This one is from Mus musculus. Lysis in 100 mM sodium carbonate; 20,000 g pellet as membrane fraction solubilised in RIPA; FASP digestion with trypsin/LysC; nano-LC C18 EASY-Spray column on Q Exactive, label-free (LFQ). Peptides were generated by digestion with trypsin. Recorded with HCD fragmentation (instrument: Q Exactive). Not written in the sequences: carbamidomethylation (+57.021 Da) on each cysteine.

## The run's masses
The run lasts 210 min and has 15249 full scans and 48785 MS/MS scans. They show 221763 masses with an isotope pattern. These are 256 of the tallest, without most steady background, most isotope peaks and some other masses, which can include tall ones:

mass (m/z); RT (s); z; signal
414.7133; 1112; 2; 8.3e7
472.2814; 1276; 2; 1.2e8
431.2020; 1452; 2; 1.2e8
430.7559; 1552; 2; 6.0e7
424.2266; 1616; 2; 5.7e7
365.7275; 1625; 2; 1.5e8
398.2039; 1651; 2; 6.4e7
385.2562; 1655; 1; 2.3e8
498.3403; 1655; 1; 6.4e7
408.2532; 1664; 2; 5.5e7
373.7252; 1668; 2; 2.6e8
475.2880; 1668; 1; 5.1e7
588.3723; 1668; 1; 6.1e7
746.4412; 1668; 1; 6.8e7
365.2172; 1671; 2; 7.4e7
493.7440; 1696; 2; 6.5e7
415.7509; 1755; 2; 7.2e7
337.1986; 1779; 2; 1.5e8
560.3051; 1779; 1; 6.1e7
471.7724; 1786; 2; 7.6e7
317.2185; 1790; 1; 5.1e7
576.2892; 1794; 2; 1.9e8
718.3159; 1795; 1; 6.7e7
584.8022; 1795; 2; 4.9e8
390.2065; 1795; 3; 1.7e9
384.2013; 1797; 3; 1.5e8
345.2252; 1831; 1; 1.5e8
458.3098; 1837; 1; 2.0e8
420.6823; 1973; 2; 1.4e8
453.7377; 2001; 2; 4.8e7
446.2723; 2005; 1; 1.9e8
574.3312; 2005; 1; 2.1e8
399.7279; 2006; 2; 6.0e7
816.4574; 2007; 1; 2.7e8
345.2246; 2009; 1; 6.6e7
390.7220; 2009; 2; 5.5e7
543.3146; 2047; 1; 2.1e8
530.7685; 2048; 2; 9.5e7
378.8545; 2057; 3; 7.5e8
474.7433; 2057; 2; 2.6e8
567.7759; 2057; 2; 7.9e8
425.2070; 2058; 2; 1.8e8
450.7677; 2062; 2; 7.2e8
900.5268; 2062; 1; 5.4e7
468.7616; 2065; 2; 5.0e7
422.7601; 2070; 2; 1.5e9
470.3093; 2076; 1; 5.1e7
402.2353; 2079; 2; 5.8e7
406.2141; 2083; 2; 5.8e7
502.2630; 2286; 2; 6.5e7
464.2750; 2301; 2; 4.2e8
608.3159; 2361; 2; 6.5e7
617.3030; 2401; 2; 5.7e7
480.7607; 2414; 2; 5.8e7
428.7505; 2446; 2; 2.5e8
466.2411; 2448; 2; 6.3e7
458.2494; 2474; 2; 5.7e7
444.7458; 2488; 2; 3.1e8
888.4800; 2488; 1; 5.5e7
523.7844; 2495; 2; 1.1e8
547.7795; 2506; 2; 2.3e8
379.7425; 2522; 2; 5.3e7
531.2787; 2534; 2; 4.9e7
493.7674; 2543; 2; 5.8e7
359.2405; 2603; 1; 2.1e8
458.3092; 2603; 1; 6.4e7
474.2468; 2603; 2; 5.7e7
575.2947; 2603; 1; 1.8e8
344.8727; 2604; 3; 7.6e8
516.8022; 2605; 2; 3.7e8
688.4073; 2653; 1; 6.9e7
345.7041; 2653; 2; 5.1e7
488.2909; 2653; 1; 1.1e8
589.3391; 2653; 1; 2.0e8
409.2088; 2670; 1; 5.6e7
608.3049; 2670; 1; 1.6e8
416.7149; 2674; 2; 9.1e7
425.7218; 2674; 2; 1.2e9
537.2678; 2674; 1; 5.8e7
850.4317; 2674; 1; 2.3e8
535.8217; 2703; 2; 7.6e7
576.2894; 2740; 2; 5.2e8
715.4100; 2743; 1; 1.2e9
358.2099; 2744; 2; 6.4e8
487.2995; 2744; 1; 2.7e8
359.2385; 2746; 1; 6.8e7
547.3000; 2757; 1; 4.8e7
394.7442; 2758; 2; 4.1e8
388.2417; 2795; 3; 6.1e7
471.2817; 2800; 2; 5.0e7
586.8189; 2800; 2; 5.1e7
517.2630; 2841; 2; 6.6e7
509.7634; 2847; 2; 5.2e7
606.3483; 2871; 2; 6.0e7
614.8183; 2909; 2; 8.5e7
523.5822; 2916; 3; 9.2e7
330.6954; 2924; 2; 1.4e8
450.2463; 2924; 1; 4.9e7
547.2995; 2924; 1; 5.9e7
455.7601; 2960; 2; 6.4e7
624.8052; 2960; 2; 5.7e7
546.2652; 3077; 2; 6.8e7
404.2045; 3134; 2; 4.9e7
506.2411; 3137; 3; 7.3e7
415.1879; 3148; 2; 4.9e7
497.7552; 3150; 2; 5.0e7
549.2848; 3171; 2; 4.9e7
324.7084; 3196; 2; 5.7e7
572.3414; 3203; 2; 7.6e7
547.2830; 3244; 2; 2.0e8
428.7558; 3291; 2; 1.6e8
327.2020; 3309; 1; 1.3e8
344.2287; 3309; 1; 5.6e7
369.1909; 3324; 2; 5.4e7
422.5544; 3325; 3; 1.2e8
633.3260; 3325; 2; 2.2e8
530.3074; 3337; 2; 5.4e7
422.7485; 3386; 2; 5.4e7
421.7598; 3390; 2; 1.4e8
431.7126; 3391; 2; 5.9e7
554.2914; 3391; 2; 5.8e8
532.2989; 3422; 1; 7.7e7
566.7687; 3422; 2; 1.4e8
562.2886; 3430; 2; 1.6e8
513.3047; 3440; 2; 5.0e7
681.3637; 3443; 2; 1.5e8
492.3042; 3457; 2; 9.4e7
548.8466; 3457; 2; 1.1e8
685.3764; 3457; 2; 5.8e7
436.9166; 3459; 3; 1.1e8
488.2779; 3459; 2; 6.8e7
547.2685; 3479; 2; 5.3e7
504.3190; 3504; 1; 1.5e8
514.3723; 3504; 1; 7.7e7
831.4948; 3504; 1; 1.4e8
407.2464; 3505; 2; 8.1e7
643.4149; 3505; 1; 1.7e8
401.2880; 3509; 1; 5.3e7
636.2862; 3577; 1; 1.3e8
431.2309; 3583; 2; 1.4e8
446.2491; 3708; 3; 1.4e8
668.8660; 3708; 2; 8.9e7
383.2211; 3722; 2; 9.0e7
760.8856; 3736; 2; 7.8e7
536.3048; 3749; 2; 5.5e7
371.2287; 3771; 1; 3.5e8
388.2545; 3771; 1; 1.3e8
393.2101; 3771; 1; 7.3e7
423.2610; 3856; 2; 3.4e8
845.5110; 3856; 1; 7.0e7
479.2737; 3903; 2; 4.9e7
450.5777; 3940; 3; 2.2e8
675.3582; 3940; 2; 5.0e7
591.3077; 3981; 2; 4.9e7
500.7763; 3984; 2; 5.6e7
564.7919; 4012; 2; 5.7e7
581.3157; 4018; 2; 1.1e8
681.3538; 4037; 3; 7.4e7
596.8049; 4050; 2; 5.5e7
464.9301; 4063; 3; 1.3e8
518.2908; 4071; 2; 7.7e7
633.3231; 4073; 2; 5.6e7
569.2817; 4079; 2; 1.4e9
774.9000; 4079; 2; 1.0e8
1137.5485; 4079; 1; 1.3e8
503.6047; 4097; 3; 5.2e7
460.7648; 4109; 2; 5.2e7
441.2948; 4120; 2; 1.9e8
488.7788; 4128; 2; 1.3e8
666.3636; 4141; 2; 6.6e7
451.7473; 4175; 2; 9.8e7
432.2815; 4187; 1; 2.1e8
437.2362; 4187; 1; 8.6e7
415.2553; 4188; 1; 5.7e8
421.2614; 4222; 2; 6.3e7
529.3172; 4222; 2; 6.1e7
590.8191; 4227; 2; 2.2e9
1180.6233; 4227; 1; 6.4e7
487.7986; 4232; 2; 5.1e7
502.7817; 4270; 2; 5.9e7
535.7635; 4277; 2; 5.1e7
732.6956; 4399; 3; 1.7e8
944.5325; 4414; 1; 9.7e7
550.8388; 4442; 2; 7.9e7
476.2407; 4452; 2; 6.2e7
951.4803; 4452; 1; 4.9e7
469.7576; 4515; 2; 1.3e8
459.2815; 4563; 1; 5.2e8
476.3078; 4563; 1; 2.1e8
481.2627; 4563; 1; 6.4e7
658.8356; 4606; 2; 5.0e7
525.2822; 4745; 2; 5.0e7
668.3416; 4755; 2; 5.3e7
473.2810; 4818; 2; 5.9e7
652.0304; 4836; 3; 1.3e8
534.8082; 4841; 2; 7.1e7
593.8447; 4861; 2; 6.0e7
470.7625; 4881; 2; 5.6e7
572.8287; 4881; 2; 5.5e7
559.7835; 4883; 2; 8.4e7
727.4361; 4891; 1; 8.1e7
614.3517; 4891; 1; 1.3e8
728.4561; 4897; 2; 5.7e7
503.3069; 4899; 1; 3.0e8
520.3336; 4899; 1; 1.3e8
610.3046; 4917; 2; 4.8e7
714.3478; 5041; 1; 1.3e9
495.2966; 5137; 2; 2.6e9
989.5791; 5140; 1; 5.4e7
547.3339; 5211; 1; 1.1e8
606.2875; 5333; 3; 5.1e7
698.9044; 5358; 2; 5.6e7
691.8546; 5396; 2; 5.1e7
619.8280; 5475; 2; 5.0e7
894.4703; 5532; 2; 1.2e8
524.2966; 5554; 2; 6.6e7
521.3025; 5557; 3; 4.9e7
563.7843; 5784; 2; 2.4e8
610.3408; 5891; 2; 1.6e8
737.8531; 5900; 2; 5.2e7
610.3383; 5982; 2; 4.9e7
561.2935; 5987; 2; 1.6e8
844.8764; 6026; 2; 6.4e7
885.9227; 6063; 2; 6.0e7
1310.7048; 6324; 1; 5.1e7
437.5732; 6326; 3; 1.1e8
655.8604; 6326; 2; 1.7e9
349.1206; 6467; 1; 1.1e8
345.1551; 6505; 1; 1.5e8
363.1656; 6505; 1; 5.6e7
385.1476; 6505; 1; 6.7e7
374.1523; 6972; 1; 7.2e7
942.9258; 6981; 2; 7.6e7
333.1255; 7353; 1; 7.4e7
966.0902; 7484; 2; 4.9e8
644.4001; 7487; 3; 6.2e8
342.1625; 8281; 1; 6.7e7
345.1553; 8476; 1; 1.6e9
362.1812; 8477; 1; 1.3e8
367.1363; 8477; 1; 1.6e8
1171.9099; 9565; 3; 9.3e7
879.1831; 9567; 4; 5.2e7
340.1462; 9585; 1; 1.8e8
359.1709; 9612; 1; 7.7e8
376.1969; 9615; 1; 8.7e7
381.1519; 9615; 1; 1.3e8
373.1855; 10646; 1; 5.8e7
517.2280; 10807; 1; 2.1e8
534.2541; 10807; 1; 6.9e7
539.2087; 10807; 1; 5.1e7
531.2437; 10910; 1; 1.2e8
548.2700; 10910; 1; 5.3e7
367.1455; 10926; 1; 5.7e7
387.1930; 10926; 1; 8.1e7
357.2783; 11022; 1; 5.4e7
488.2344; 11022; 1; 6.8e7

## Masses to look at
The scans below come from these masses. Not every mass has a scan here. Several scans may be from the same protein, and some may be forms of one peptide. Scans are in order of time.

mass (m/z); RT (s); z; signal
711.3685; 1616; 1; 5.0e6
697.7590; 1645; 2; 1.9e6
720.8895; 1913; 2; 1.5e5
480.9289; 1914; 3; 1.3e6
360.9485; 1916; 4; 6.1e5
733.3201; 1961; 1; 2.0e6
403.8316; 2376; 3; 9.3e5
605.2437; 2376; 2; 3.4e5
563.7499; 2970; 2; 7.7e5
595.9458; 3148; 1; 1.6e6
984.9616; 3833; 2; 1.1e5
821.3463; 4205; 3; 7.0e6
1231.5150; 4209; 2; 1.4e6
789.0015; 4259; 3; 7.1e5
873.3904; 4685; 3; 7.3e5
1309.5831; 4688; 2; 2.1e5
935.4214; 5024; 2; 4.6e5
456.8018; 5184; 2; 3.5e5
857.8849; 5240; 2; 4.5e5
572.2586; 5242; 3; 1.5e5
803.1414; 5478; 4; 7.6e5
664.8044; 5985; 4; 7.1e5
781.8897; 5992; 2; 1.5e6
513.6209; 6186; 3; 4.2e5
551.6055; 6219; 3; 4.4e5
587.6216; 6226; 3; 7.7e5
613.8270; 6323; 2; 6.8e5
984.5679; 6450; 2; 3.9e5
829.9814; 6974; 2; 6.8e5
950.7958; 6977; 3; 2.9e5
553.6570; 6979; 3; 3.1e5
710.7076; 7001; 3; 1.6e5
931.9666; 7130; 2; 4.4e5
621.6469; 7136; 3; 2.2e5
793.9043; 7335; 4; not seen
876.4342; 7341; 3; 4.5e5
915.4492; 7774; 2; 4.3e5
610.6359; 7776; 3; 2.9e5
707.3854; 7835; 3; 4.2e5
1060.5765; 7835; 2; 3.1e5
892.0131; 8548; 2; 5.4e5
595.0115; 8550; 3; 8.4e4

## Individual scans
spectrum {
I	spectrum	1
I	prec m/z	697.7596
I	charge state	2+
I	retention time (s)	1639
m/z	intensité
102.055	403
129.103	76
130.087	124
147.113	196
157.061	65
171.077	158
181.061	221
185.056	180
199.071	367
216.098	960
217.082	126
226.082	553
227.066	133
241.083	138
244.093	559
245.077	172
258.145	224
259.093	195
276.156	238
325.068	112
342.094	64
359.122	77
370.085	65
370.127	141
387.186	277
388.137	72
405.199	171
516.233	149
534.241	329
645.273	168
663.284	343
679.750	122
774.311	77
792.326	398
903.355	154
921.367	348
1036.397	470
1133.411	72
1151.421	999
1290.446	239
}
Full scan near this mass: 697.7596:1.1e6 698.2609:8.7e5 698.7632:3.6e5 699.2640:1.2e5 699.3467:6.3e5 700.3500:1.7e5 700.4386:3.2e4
Shortlist:
- NEDDEEEEEEK (99%)
Peak assignments: {"147.113": "y1", "276.156": "y2", "405.199": "y3", "534.241": "y4", "663.284": "y5", "792.326": "y6", "921.367": "y7", "1036.397": "y8", "1151.421": "y9", "244.093": "b2", "359.122": "b3", "129.103": "y1-H2O", "130.087": "y1-NH3", "258.145": "y2-H2O", "387.186": "y3-H2O", "516.233": "y4-H2O", "645.273": "y5-H2O", "774.311": "y6-H2O", "903.355": "y7-H2O", "1133.411": "y9-H2O", "226.082": "b2-H2O", "227.066": "b2-NH3", "342.094": "b3-NH3", "216.098": "a2", "217.082": "internal-ED-CO", "241.083": "internal-EE-H2O", "245.077": "internal-ED", "259.093": "internal-EE", "370.127": "internal-EEE-H2O", "388.137": "internal-EEE", "102.055": "E immonium"}

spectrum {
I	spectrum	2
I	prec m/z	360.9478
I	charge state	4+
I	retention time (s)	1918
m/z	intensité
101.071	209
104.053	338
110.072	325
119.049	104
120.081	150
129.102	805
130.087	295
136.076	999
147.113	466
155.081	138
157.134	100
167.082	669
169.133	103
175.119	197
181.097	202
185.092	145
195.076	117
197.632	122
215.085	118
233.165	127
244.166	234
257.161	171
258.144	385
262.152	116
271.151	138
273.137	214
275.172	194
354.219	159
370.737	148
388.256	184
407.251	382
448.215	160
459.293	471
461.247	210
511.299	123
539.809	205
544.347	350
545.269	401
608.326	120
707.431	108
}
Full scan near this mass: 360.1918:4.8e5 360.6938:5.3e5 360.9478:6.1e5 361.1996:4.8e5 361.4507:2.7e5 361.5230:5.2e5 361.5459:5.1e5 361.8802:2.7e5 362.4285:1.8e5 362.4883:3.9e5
Shortlist:
- YQAGGSGIHRPVAK (90%)
Peak assignments: {"147.113": "y1", "707.431": "y6", "354.219": "y6++", "511.299": "y10++", "539.809": "y11++", "129.102": "y1-H2O", "130.087": "y1-NH3", "258.144": "internal-SGI", "407.251": "internal-IHR", "101.071": "Q immonium", "110.072": "H immonium", "136.076": "Y immonium"}

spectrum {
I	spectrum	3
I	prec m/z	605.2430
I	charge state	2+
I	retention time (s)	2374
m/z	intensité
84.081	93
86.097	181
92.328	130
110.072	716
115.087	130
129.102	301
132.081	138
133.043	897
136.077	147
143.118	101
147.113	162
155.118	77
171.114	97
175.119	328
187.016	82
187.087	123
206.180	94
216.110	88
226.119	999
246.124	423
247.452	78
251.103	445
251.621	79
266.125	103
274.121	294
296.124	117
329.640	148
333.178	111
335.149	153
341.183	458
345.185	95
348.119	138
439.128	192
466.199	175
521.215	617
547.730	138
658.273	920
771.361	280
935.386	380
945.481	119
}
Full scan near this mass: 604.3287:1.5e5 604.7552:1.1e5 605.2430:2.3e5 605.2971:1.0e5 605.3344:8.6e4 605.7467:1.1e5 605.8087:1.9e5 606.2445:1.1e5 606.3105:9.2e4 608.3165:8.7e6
Shortlist:
- DYCIHGECR (99%)
Peak assignments: {"175.119": "y1", "335.149": "y2", "521.215": "y4", "658.273": "y5", "329.640": "y5++", "771.361": "y6", "466.199": "y7++", "547.730": "y8++", "439.128": "b3", "251.103": "a2", "274.121": "internal-CI", "86.097": "L/I immonium", "110.072": "H immonium", "133.043": "C(cam) immonium", "136.077": "Y immonium"}

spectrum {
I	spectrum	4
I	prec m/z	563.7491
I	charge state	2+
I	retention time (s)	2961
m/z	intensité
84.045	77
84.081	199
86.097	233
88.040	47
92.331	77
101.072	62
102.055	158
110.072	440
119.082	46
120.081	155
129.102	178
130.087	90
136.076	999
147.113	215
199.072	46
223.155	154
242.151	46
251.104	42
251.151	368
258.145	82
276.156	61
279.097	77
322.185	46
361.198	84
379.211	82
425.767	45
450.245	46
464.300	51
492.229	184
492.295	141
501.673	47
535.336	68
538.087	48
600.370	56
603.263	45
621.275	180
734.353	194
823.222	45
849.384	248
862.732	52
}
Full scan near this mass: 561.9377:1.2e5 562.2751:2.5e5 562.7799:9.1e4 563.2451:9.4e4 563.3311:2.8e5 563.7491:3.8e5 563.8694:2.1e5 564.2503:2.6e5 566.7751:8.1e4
Shortlist:
- GGYDLESEEK (99%)
Peak assignments: {"147.113": "y1", "276.156": "y2", "492.229": "y4", "621.275": "y5", "734.353": "y6", "849.384": "y7", "129.102": "y1-H2O", "130.087": "y1-NH3", "258.145": "y2-H2O", "603.263": "y5-H2O", "251.104": "internal-YD-CO", "279.097": "internal-YD", "84.045": "E-H2O immonium", "84.081": "K-NH3 immonium", "86.097": "L/I immonium", "88.040": "D immonium", "102.055": "E immonium", "136.076": "Y immonium"}

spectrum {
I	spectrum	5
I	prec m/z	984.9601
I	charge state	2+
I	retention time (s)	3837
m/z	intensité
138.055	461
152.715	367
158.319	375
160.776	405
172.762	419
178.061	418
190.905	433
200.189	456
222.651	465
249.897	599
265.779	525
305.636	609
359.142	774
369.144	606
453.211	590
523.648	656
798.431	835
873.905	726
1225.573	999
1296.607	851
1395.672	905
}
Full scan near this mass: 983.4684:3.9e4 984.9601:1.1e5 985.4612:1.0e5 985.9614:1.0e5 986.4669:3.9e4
Shortlist:
- [Acetyl]-MNASQVAGEEAPQSGHSVK (60%)
Peak assignments: {"1225.573": "y12", "1296.607": "y13", "1395.672": "y14", "359.142": "b3"}

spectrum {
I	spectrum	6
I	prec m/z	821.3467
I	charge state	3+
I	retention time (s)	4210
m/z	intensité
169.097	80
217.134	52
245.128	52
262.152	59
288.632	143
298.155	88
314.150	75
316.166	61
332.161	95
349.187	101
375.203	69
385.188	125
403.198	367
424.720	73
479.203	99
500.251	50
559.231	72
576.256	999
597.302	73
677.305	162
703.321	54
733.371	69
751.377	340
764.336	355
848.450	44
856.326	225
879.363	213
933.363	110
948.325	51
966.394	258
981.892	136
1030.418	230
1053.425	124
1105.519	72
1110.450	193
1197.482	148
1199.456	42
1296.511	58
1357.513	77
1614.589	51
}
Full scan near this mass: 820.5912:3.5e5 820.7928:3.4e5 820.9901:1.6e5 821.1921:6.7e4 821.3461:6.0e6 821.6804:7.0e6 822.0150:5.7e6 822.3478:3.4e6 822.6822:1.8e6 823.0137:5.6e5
Shortlist:
- APFSPPPGPPCCSGSSDSTPGCSR (99%)
Peak assignments: {"262.152": "y2", "479.203": "y4", "576.256": "y5", "288.632": "y5++", "677.305": "y6", "764.336": "y7", "879.363": "y8", "966.394": "y9", "1053.425": "y10", "1110.450": "y11", "1197.482": "y12", "1357.513": "y13", "1614.589": "y15", "856.326": "y16++", "933.363": "y18++", "981.892": "y19++", "1030.418": "y20++", "169.097": "b2", "316.166": "b3", "403.198": "b4", "500.251": "b5", "597.302": "b6", "751.377": "b8", "1105.519": "b11", "245.128": "y2-NH3", "559.231": "y5-NH3", "298.155": "b3-H2O", "385.188": "b4-H2O", "733.371": "b8-H2O", "375.203": "a4", "314.150": "internal-PFS-H2O", "332.161": "internal-PFS", "349.187": "internal-PPPG"}

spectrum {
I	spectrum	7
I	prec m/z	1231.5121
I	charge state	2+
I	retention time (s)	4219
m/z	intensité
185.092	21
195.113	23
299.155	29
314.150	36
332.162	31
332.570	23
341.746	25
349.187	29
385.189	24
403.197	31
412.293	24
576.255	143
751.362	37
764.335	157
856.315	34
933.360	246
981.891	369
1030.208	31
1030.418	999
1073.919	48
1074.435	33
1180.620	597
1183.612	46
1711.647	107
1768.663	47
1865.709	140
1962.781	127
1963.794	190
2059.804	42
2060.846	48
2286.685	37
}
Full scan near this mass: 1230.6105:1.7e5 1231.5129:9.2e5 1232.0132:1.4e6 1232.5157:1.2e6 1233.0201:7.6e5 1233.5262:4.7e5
The same neutral mass as scan 6, at another charge and at about the same time. Recurring here: that scan's b4, y5, y7, y16++, y18++, y19++ and y20++.
Shortlist:
- APFSPPPGPPCCSGSSDSTPGCSR (90%)
Peak assignments: {"576.255": "y5", "764.335": "y7", "1711.647": "y16", "856.315": "y16++", "1768.663": "y17", "1865.709": "y18", "933.360": "y18++", "1962.781": "y19", "981.891": "y19++", "2059.804": "y20", "1030.418": "y20++", "1073.919": "y21++", "403.197": "b4", "385.189": "b4-H2O", "185.092": "internal-SP", "195.113": "internal-PP", "314.150": "internal-PFS-H2O", "332.162": "internal-PFS", "349.187": "internal-PPPG", "1963.794": "y19 13C"}

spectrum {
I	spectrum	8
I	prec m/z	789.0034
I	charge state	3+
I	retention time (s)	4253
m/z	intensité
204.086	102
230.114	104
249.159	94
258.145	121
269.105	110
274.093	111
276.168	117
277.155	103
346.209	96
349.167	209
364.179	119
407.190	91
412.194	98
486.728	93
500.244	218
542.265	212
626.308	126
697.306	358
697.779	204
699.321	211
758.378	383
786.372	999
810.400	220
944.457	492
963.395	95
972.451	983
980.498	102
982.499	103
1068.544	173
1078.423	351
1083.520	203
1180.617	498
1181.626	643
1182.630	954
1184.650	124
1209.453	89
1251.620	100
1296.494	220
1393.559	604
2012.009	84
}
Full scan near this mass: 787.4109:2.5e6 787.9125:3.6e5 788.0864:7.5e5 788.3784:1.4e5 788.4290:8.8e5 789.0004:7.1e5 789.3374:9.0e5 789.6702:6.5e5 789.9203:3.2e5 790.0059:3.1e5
Shortlist:
- RVEDQSAWPSMDDDEEEAGAK (90%)
Peak assignments: {"346.209": "y4", "963.395": "y9", "1078.423": "y10", "1209.453": "y11", "1296.494": "y12", "1393.559": "y13", "500.244": "b4", "786.372": "b7", "972.451": "b8", "486.728": "b8++", "258.145": "y3-NH3", "349.167": "b6-H2O++", "758.378": "a7", "944.457": "a8"}

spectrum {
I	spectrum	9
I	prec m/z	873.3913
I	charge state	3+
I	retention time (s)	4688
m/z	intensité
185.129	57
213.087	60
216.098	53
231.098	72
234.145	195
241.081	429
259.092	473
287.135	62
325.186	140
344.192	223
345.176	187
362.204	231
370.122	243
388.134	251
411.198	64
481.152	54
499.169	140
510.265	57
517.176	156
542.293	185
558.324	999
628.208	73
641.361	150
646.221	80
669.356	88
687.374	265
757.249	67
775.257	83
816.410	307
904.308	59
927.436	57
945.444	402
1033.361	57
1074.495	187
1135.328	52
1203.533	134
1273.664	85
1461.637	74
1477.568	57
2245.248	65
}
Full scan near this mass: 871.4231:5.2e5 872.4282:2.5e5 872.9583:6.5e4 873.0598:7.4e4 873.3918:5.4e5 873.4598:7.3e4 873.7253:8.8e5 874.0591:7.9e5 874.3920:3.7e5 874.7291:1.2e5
Shortlist:
- ALSQAAVEEEEEEEEEEEPVQSK (99%)
Peak assignments: {"234.145": "y2", "362.204": "y3", "558.324": "y5", "816.410": "y7", "945.444": "y8", "1074.495": "y9", "1203.533": "y10", "185.129": "b2", "542.293": "b6", "641.361": "b7", "344.192": "y3-H2O", "345.176": "y3-NH3", "669.356": "y6-H2O", "927.436": "y8-H2O", "216.098": "internal-SQ", "231.098": "internal-EE-CO", "241.081": "internal-EE-H2O", "259.092": "internal-EE", "287.135": "internal-SQA", "325.186": "internal-PVQ", "370.122": "internal-EEE-H2O", "388.134": "internal-EEE", "517.176": "internal-EEEE"}

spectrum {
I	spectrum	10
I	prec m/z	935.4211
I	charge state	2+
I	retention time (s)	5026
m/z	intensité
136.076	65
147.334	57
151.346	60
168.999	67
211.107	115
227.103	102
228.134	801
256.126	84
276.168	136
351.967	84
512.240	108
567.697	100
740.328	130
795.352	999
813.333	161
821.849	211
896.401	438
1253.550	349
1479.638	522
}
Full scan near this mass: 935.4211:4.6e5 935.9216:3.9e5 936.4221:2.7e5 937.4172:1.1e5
Shortlist:
- LNYPENGWTPGEDSYK (90%)
Peak assignments: {"512.240": "y4", "795.352": "y7", "896.401": "y8", "1253.550": "y11", "1479.638": "y13", "740.328": "y13++", "821.849": "y14++", "228.134": "b2", "813.333": "y14-NH3++", "211.107": "b2-NH3", "227.103": "internal-PE", "136.076": "Y immonium"}

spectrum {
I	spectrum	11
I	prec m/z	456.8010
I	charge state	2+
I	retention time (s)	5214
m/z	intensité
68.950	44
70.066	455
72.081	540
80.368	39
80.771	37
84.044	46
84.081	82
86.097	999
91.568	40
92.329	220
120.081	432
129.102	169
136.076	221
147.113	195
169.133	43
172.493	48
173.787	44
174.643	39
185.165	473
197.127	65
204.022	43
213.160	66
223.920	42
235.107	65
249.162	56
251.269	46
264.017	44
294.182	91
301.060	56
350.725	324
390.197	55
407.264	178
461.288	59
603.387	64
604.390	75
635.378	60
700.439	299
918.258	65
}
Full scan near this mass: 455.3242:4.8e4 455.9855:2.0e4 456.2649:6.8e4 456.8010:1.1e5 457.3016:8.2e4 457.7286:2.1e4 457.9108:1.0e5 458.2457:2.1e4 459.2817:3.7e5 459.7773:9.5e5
Shortlist:
- VLPPVIFK (99%)
Peak assignments: {"147.113": "y1", "294.182": "y2", "603.387": "y5", "700.439": "y6", "350.725": "y6++", "213.160": "b2", "407.264": "b4", "129.102": "y1-H2O", "185.165": "a2", "169.133": "internal-PV-CO", "197.127": "internal-PV", "70.066": "P immonium", "72.081": "V immonium", "84.081": "K-NH3 immonium", "86.097": "L/I immonium", "120.081": "F immonium"}

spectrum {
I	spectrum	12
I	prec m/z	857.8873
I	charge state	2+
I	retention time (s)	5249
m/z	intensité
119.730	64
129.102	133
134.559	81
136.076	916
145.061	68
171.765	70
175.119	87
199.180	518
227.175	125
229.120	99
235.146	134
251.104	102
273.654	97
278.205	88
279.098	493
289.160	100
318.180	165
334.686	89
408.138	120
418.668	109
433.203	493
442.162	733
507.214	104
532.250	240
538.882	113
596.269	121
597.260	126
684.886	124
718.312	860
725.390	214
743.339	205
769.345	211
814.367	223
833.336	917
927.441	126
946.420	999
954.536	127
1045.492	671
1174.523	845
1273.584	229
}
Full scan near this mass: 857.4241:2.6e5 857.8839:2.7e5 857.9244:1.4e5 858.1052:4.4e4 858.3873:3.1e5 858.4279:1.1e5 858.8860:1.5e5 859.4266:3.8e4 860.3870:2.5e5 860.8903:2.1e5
Shortlist:
- YDYVEVIDGENEGGR (99%)
Peak assignments: {"175.119": "y1", "289.160": "y3", "532.250": "y5", "718.312": "y7", "833.336": "y8", "946.420": "y9", "1045.492": "y10", "1174.523": "y11", "1273.584": "y12", "279.098": "b2", "442.162": "b3", "769.345": "b6", "251.104": "a2", "229.120": "internal-VE", "136.076": "Y immonium"}

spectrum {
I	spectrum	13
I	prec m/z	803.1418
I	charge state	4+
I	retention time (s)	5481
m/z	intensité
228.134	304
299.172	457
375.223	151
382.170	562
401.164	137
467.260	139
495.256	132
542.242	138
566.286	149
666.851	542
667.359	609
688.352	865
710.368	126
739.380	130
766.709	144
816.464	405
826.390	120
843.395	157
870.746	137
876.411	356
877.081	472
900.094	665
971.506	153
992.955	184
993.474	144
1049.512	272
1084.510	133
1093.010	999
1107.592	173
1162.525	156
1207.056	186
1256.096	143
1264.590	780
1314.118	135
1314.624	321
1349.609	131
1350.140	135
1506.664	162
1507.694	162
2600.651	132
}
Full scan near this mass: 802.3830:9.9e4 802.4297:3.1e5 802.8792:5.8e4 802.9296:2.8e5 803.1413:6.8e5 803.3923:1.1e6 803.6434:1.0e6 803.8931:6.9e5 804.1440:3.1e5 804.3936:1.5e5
Shortlist:
- GNLGGIAVDDISINNHISQEDCAKPTDLDK (90%)
Peak assignments: {"375.223": "y3", "688.352": "y6", "1162.525": "y10", "1506.664": "y13", "992.955": "y17++", "1049.512": "y18++", "1093.010": "y19++", "766.709": "y20+++", "1207.056": "y21++", "1264.590": "y22++", "843.395": "y22+++", "1314.118": "y23++", "876.411": "y23+++", "1349.609": "y24++", "900.094": "y24+++", "1084.510": "y19-NH3++", "382.170": "b5-NH3", "495.256": "b6-NH3", "566.286": "b7-NH3", "228.134": "internal-NL", "299.172": "internal-GGIA", "401.164": "internal-AVDD", "542.242": "internal-PTDLD", "1314.624": "y23++ 13C"}

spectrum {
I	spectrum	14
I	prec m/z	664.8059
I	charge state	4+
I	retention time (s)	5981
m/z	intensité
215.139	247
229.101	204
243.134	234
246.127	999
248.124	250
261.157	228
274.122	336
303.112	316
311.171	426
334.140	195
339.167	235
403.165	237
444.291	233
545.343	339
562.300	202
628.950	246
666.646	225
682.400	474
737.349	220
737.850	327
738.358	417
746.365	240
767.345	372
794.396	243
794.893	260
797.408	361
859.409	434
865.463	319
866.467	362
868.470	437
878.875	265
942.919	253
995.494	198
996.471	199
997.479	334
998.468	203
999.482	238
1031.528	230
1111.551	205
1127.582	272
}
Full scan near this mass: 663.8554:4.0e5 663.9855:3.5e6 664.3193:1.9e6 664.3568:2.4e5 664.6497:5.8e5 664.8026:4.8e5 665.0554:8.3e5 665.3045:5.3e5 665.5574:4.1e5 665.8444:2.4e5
Shortlist:
- EGGLCAALKEECCFYADHTGLVR (45%)
- EGGLCAALKEECCFYADHTGIVR (45%)
Peak assignments, taking the likeliest candidate: {"444.291": "y4", "545.343": "y5", "682.400": "y6", "868.470": "y8", "1031.528": "y9", "878.875": "y14++", "942.919": "y15++", "628.950": "y15+++", "999.482": "y16++", "666.646": "y16+++", "767.345": "y19+++", "339.167": "b4-H2O", "303.112": "internal-CAA"}

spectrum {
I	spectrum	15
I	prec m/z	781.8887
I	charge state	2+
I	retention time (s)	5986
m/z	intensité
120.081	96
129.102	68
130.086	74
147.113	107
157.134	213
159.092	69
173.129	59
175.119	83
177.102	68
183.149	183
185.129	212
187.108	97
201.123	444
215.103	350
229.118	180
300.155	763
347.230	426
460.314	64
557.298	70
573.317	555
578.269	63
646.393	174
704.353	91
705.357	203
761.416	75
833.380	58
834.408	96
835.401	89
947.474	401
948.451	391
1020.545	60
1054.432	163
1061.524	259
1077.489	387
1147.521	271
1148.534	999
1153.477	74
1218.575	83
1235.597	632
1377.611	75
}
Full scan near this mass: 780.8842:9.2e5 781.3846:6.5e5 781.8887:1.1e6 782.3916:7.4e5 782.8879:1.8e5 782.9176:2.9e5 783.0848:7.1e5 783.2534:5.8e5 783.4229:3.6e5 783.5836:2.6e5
Shortlist:
- VDISSNGEDWISLK (99%)
Peak assignments: {"147.113": "y1", "347.230": "y3", "460.314": "y4", "646.393": "y5", "761.416": "y6", "947.474": "y8", "1061.524": "y9", "1235.597": "y11", "215.103": "b2", "129.102": "y1-H2O", "130.086": "y1-NH3", "1218.575": "y11-NH3", "187.108": "a2", "159.092": "W immonium"}

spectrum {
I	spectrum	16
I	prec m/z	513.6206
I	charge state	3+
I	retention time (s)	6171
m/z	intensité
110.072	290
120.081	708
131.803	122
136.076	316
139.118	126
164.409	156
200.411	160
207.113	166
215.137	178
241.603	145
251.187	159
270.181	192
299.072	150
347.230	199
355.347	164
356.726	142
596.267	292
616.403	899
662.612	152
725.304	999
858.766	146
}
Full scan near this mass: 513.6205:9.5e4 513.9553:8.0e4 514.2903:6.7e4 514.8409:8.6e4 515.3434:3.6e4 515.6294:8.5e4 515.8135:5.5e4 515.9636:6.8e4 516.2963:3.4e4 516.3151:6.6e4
Shortlist:
- HEDTLEVVGLVLSK (90%)
Peak assignments: {"347.230": "y3", "616.403": "y6", "596.267": "b5", "725.304": "b6", "215.137": "y4-NH3++", "270.181": "internal-VGL", "110.072": "H immonium"}

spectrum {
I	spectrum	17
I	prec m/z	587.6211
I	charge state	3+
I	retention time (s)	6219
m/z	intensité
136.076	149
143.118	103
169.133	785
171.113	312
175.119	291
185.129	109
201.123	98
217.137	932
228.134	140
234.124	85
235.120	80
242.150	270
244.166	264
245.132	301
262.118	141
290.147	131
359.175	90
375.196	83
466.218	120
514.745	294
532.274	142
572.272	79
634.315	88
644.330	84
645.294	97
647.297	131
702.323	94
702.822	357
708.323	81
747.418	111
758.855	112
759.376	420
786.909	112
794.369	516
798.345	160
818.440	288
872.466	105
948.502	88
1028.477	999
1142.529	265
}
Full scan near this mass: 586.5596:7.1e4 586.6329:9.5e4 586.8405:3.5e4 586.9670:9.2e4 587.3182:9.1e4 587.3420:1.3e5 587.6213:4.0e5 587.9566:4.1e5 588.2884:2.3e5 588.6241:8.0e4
Shortlist:
- IMINFNPHFDLEDR (99%)
Peak assignments: {"175.119": "y1", "290.147": "y2", "532.274": "y4", "647.297": "y5", "794.369": "y6", "466.218": "y7++", "1028.477": "y8", "514.745": "y8++", "1142.529": "y9", "645.294": "y10++", "702.323": "y11++", "758.855": "y12++", "245.132": "b2", "217.137": "a2", "228.134": "internal-IN", "234.124": "internal-NF-CO", "235.120": "internal-PH", "262.118": "internal-NF", "359.175": "internal-MIN"}

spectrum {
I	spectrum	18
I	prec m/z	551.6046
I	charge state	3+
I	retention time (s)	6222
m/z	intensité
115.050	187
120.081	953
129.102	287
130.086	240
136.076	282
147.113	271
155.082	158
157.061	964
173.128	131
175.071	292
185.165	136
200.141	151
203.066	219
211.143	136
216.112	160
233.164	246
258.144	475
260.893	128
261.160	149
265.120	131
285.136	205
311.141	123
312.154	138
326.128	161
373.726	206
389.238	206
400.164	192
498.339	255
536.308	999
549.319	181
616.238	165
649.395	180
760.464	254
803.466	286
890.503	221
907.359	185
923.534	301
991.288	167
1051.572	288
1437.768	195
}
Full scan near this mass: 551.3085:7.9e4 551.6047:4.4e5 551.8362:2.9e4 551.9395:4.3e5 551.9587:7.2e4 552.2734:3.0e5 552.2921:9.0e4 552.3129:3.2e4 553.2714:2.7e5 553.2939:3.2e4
Shortlist:
- SDDFHTFGPIFLEK (99%)
Peak assignments: {"147.113": "y1", "389.238": "y3", "536.308": "y4", "649.395": "y5", "373.726": "y6++", "803.466": "y7", "203.066": "b2", "907.359": "b8", "129.102": "y1-H2O", "130.086": "y1-NH3", "258.144": "y2-H2O", "175.071": "a2", "155.082": "internal-GP", "211.143": "internal-PI", "233.164": "internal-IF-CO", "261.160": "internal-IF", "285.136": "internal-FH", "400.164": "internal-DFH", "120.081": "F immonium"}

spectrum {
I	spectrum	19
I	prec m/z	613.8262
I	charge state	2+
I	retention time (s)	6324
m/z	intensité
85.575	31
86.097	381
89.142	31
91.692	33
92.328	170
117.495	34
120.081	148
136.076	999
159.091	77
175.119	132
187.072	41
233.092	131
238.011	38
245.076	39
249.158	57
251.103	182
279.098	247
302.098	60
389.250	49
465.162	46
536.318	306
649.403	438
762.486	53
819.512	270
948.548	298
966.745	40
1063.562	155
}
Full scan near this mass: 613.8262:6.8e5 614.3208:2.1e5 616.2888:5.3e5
Shortlist:
- YDEGLLFTIR (99%)
Peak assignments: {"175.119": "y1", "389.250": "y3", "536.318": "y4", "649.403": "y5", "762.486": "y6", "819.512": "y7", "948.548": "y8", "279.098": "b2", "465.162": "b4", "251.103": "a2", "187.072": "internal-EG", "245.076": "internal-DE", "302.098": "internal-DEG", "86.097": "L/I immonium", "120.081": "F immonium", "136.076": "Y immonium"}

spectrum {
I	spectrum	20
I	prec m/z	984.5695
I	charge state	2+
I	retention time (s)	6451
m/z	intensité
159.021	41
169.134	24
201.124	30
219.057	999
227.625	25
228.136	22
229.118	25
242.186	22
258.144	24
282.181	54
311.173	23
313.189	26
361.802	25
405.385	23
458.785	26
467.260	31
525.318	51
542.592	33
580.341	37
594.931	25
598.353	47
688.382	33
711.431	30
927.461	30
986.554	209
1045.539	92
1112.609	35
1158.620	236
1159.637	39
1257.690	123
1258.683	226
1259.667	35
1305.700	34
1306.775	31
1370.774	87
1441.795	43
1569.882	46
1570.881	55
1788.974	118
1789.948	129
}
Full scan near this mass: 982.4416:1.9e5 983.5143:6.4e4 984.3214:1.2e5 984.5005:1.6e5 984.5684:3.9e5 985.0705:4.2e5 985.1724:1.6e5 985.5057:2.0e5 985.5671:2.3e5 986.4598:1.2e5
Shortlist:
- ISVVQALVLTQQYHQLK (99%)
Peak assignments: {"525.318": "y4", "688.382": "y5", "1045.539": "y8", "1158.620": "y9", "1257.690": "y10", "1370.774": "y11", "1441.795": "y12", "1569.882": "y13", "201.124": "b2", "598.353": "b6", "711.431": "b7", "242.186": "y2-H2O", "927.461": "y7-NH3", "282.181": "b3-H2O", "580.341": "b6-H2O", "313.189": "internal-QAL", "1570.881": "y13 13C"}

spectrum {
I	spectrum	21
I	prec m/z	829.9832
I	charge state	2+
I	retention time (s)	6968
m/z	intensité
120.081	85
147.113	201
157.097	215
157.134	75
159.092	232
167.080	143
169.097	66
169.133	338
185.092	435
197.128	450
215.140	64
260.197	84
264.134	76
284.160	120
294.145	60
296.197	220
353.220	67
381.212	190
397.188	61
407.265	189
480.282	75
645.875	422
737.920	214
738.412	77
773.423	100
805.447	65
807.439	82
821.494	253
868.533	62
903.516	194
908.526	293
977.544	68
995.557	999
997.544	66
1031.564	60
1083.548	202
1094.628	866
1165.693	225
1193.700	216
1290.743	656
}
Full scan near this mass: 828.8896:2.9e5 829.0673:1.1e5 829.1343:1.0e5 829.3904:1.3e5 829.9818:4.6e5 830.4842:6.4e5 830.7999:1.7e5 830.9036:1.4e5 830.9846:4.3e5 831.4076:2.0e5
Shortlist:
- IAPSPVVSSGPFLFIK (99%)
Peak assignments: {"147.113": "y1", "260.197": "y2", "407.265": "y3", "821.494": "y7", "908.526": "y8", "995.557": "y9", "1094.628": "y10", "1193.700": "y11", "1290.743": "y12", "645.875": "y12++", "737.920": "y14++", "977.544": "y9-H2O", "157.134": "a2", "157.097": "internal-PS-CO", "167.080": "internal-PS-H2O", "169.097": "internal-AP", "169.133": "internal-PV-CO", "185.092": "internal-PS", "197.128": "internal-PV", "284.160": "internal-SPV", "296.197": "internal-PVV", "381.212": "internal-PSPV", "480.282": "internal-PSPVV", "120.081": "F immonium"}

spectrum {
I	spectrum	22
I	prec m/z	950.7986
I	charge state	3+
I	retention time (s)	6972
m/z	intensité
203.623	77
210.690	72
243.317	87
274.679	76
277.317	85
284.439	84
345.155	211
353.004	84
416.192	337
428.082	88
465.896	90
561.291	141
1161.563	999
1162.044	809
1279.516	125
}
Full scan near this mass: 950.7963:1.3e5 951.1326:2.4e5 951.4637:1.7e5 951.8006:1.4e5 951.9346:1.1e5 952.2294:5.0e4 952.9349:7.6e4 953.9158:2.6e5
Shortlist:
- TGWALPPSPHPYTNEWLQVDLGDEK (60%)
Peak assignments: {"561.291": "y5", "1161.563": "y20++", "345.155": "b3", "416.192": "b4"}

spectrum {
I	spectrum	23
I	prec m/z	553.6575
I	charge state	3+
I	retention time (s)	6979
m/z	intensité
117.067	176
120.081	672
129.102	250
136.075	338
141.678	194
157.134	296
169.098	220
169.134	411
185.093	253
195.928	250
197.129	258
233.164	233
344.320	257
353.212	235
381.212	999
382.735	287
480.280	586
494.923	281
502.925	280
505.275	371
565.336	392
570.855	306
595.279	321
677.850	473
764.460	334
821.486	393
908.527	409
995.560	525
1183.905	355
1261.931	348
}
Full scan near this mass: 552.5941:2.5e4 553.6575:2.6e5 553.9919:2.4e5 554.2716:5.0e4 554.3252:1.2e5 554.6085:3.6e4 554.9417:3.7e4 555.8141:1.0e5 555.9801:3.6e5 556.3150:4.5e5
Same neutral mass as scan 21, in a different charge state and at about the same time. The peaks in common include that scan's y7, y8 and y9.
Shortlist:
- IAPSPVVSSGPFLFIK (90%)
Peak assignments: {"764.460": "y6", "382.735": "y6++", "821.486": "y7", "908.527": "y8", "995.560": "y9", "565.336": "b6", "129.102": "y1-H2O", "157.134": "a2", "381.212": "internal-PSPV", "480.280": "internal-PSPVV", "120.081": "F immonium"}

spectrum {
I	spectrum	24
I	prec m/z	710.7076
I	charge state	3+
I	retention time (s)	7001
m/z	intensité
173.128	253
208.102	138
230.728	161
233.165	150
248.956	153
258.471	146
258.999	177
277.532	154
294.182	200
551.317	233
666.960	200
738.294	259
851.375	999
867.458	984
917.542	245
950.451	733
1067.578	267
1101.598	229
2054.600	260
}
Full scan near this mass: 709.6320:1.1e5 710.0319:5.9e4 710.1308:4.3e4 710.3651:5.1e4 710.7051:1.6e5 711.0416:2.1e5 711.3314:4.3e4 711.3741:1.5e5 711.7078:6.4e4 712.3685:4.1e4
Shortlist:
- NDWHGGAIVLSLSQTGSLFK (90%)
Peak assignments: {"294.182": "y2", "551.317": "y5", "867.458": "y8", "1067.578": "y10", "738.294": "b7", "851.375": "b8", "950.451": "b9"}

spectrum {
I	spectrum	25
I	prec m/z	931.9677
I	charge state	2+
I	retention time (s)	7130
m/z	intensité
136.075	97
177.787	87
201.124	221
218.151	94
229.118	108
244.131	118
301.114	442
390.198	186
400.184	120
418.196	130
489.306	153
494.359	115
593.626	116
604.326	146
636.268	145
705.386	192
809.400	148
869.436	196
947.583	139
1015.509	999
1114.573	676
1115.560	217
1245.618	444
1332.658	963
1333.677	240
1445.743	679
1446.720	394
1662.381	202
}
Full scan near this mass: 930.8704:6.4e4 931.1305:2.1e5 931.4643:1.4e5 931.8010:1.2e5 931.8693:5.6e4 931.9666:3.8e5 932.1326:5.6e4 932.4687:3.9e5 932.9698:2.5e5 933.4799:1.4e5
Shortlist:
- SSSGVLSMVFYTDSAIAK (99%)
Peak assignments: {"218.151": "y2", "489.306": "y5", "604.326": "y6", "705.386": "y7", "1015.509": "y9", "1114.573": "y10", "1245.618": "y11", "1332.658": "y12", "1445.743": "y13", "418.196": "b5", "201.124": "y2-NH3", "301.114": "b4-H2O", "400.184": "b5-H2O", "390.198": "a5", "244.131": "internal-SGV", "136.075": "Y immonium"}

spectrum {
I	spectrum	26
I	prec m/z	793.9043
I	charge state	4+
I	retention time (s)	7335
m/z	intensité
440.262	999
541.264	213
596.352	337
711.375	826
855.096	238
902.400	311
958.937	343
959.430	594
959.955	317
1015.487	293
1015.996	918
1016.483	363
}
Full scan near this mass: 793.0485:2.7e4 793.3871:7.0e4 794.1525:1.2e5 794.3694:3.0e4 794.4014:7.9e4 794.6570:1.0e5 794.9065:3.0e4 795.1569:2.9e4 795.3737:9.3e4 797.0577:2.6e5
Shortlist:
- WEDSAHPQRPDNADLAILYAVVDGVPPAR (60%)
Peak assignments: {"440.262": "y4", "596.352": "y6", "711.375": "y7", "902.400": "b16++", "958.937": "b17++", "1015.487": "b18++"}

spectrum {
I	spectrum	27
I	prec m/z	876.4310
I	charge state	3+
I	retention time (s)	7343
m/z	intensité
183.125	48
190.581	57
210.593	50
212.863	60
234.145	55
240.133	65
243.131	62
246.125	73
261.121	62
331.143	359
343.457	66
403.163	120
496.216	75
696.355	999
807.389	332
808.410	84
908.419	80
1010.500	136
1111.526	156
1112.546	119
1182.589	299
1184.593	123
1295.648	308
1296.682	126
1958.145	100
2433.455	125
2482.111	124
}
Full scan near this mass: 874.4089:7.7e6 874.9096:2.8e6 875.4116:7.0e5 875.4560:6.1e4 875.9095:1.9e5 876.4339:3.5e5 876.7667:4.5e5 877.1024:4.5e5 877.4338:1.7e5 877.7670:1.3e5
Shortlist:
- AVCLEFSPNNTVLATWQPYTTSK (90%)
Peak assignments: {"234.145": "y2", "696.355": "y6", "1010.500": "y8", "1111.526": "y9", "1182.589": "y10", "1295.648": "y11", "331.143": "b3", "807.389": "y7-NH3", "243.131": "internal-LE", "261.121": "internal-PY", "403.163": "internal-CLE"}

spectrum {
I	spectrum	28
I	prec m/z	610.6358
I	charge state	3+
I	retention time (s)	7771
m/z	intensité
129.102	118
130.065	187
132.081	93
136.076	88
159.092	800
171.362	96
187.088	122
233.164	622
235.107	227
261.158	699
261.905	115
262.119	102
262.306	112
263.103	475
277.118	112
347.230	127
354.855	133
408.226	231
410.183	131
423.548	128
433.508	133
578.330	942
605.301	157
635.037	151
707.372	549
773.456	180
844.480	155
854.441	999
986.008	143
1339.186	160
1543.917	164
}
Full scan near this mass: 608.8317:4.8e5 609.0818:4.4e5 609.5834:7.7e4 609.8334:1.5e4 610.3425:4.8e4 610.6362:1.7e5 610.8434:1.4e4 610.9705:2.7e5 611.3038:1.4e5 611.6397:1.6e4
Shortlist:
- LFESQQGWFEGLFNK (90%)
Peak assignments: {"408.226": "y3", "578.330": "y5", "707.372": "y6", "854.441": "y7", "261.158": "b2", "605.301": "b5", "129.102": "y1-H2O", "233.164": "a2", "262.119": "internal-FN", "277.118": "internal-FE", "159.092": "W immonium"}

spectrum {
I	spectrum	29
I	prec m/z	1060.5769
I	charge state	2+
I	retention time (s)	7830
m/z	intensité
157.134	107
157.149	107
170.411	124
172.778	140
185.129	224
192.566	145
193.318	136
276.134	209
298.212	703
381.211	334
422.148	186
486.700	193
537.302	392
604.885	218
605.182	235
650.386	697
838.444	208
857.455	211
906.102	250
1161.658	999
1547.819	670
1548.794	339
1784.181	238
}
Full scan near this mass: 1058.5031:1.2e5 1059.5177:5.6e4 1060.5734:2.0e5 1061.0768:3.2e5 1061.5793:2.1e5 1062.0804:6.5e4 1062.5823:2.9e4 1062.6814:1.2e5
Shortlist:
- AIIFQGNTNPTDVVLGVFSK (90%)
Peak assignments: {"381.211": "y3", "537.302": "y5", "650.386": "y6", "1161.658": "y11", "1547.819": "y15", "838.444": "y16++", "185.129": "b2", "298.212": "b3", "157.134": "a2", "276.134": "internal-FQ"}

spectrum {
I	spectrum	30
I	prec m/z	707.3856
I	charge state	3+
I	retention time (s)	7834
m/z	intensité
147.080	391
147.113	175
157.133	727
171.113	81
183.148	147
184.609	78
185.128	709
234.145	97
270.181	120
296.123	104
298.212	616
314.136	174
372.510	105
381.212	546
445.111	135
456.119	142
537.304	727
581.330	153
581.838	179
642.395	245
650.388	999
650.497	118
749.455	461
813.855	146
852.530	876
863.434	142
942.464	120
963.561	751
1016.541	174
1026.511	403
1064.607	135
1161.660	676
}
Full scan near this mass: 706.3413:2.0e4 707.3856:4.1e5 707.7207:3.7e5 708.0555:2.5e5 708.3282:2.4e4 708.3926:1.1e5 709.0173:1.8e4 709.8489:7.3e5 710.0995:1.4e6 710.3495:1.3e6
Same neutral mass as scan 29, at another charge and at about the same time. The peaks in common include that scan's b2, b3, y3, y5, y6 and y11.
Shortlist:
- AIIFQGNTNPTDVVLGVFSK (99%)
Peak assignments: {"147.113": "y1", "234.145": "y2", "381.212": "y3", "537.304": "y5", "650.388": "y6", "749.455": "y7", "1064.607": "y10", "1161.660": "y11", "581.330": "y11++", "185.128": "b2", "298.212": "b3", "1016.541": "y19-NH3++", "942.464": "b9-NH3", "157.133": "a2", "171.113": "internal-LG", "270.181": "internal-VLG", "296.123": "internal-PTD-H2O", "314.136": "internal-PTD"}

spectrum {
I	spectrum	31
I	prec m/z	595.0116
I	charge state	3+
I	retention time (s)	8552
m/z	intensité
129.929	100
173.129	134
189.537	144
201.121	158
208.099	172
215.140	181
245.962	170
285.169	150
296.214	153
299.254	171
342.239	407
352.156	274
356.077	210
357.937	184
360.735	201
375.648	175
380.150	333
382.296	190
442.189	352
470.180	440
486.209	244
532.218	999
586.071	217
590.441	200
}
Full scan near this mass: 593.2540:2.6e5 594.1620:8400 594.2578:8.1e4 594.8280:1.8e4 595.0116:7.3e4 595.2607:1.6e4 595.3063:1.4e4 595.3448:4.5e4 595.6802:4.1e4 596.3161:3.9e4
Shortlist:
- VTVPESSLITLETAPLL (60%)
Peak assignments: {"342.239": "y3", "201.121": "b2", "173.129": "a2"}

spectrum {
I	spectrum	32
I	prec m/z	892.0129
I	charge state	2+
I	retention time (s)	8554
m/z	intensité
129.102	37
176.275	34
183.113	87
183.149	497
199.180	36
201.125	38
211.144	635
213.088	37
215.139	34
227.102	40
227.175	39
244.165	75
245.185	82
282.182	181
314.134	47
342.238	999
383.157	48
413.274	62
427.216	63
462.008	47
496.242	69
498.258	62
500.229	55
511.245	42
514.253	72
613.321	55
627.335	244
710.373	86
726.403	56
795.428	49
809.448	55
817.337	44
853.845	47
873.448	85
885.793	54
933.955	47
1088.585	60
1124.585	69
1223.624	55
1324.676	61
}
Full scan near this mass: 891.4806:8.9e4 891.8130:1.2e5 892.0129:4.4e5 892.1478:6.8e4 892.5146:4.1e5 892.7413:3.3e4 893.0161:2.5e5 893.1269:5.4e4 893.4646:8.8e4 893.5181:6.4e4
Shortlist:
- VTVPESSLITLETAPLL (90%)
Peak assignments: {"245.185": "y2", "342.238": "y3", "413.274": "y4", "201.125": "b2", "613.321": "b6", "227.175": "y2-H2O", "183.113": "b2-H2O", "282.182": "b3-H2O", "795.428": "b8-H2O", "314.134": "internal-PES", "427.216": "internal-TVPE", "514.253": "internal-PESSL", "627.335": "internal-PESSLI"}

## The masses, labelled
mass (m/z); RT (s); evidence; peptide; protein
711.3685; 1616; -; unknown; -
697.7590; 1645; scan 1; NEDDEEEEEEK; Supt16h
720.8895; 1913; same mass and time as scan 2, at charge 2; YQAGGSGIHRPVAK; Rrp12
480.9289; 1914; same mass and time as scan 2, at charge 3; YQAGGSGIHRPVAK; Rrp12
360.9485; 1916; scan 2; YQAGGSGIHRPVAK; Rrp12
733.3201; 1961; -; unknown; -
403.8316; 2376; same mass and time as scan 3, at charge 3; DYCIHGECR; Hbegf
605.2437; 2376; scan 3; DYCIHGECR; Hbegf
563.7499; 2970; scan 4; GGYDLESEEK; Hbegf
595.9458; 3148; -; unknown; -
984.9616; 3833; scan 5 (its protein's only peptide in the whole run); [Acetyl]-MNASQVAGEEAPQSGHSVK (uncertain); Rhod, if the peptide is right (rests on one peptide)
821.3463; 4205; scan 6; APFSPPPGPPCCSGSSDSTPGCSR; env
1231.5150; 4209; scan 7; APFSPPPGPPCCSGSSDSTPGCSR; env
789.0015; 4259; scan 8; RVEDQSAWPSMDDDEEEAGAK; Tmem115
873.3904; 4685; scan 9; ALSQAAVEEEEEEEEEEEPVQSK; Rrp12
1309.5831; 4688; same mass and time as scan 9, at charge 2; ALSQAAVEEEEEEEEEEEPVQSK; Rrp12
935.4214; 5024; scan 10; LNYPENGWTPGEDSYK; Nrp1
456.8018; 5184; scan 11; VLPPVIFK; Mrps22
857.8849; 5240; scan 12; YDYVEVIDGENEGGR; Nrp1
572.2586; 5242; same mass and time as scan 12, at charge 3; YDYVEVIDGENEGGR; Nrp1
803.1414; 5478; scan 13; GNLGGIAVDDISINNHISQEDCAKPTDLDK; Nrp1
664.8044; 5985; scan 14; EGGLCAALKEECCFYADHTGLVR (I or L uncertain); env
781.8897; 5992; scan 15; VDISSNGEDWISLK; Nrp1
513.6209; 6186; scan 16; HEDTLEVVGLVLSK; Tnfrsf1a
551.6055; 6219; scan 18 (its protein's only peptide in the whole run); SDDFHTFGPIFLEK; Adcy7 (rests on one peptide)
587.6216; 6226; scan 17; IMINFNPHFDLEDR; Nrp1
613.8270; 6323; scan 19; YDEGLLFTIR; a variant or close relative of env
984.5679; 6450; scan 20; ISVVQALVLTQQYHQLK; env
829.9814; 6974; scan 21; IAPSPVVSSGPFLFIK; Nrp1
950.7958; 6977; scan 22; TGWALPPSPHPYTNEWLQVDLGDEK (uncertain); Nrp1, if the peptide is right
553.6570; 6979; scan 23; IAPSPVVSSGPFLFIK; Nrp1
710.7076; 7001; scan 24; NDWHGGAIVLSLSQTGSLFK; Dap3
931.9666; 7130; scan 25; SSSGVLSMVFYTDSAIAK; Nrp1
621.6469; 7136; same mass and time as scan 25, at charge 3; SSSGVLSMVFYTDSAIAK; Nrp1
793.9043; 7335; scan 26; WEDSAHPQRPDNADLAILYAVVDGVPPAR (uncertain); Tnfrsf1a, if the peptide is right
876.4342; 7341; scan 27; AVCLEFSPNNTVLATWQPYTTSK; Eif2a
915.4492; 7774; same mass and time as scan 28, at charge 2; LFESQQGWFEGLFNK; env
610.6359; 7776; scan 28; LFESQQGWFEGLFNK; env
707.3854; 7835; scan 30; AIIFQGNTNPTDVVLGVFSK; Nrp1
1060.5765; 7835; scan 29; AIIFQGNTNPTDVVLGVFSK; Nrp1
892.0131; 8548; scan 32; VTVPESSLITLETAPLL; Tmem115
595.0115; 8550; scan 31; VTVPESSLITLETAPLL (uncertain); Tmem115, if the peptide is right

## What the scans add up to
- Scans 2 and 9: 2 peptides of RRP12-like protein (Rrp12, Q6P5B0). These scans cover residues 1048-1070 and 1209-1222 of its 1295 residues.
- Scans 3 and 4: 2 peptides of Proheparin-binding EGF-like growth factor (Hbegf, Q06186). These scans cover residues 114-122 and 190-199 of its 208 residues.
- Scans 6, 7, 14, 19, 20 and 28: 5 peptides of Envelope glycoprotein (env, Q60589) or of its close relatives.
- Scans 8 and 32: 2 peptides of Transmembrane protein 115 (Tmem115, Q9WUH1). These scans cover residues 297-317 and 334-350 of its 350 residues. Scan 31 may belong here too.
- Scans 10, 12, 13, 15, 17, 21, 23, 25, 29 and 30: 8 peptides of Neuropilin-1 (Nrp1, P97333). These scans cover residues 67-80, 84-98, 107-122, 238-255, 308-323, 360-373, 378-397 and 788-817 of its 923 residues. Scan 22 may belong here too.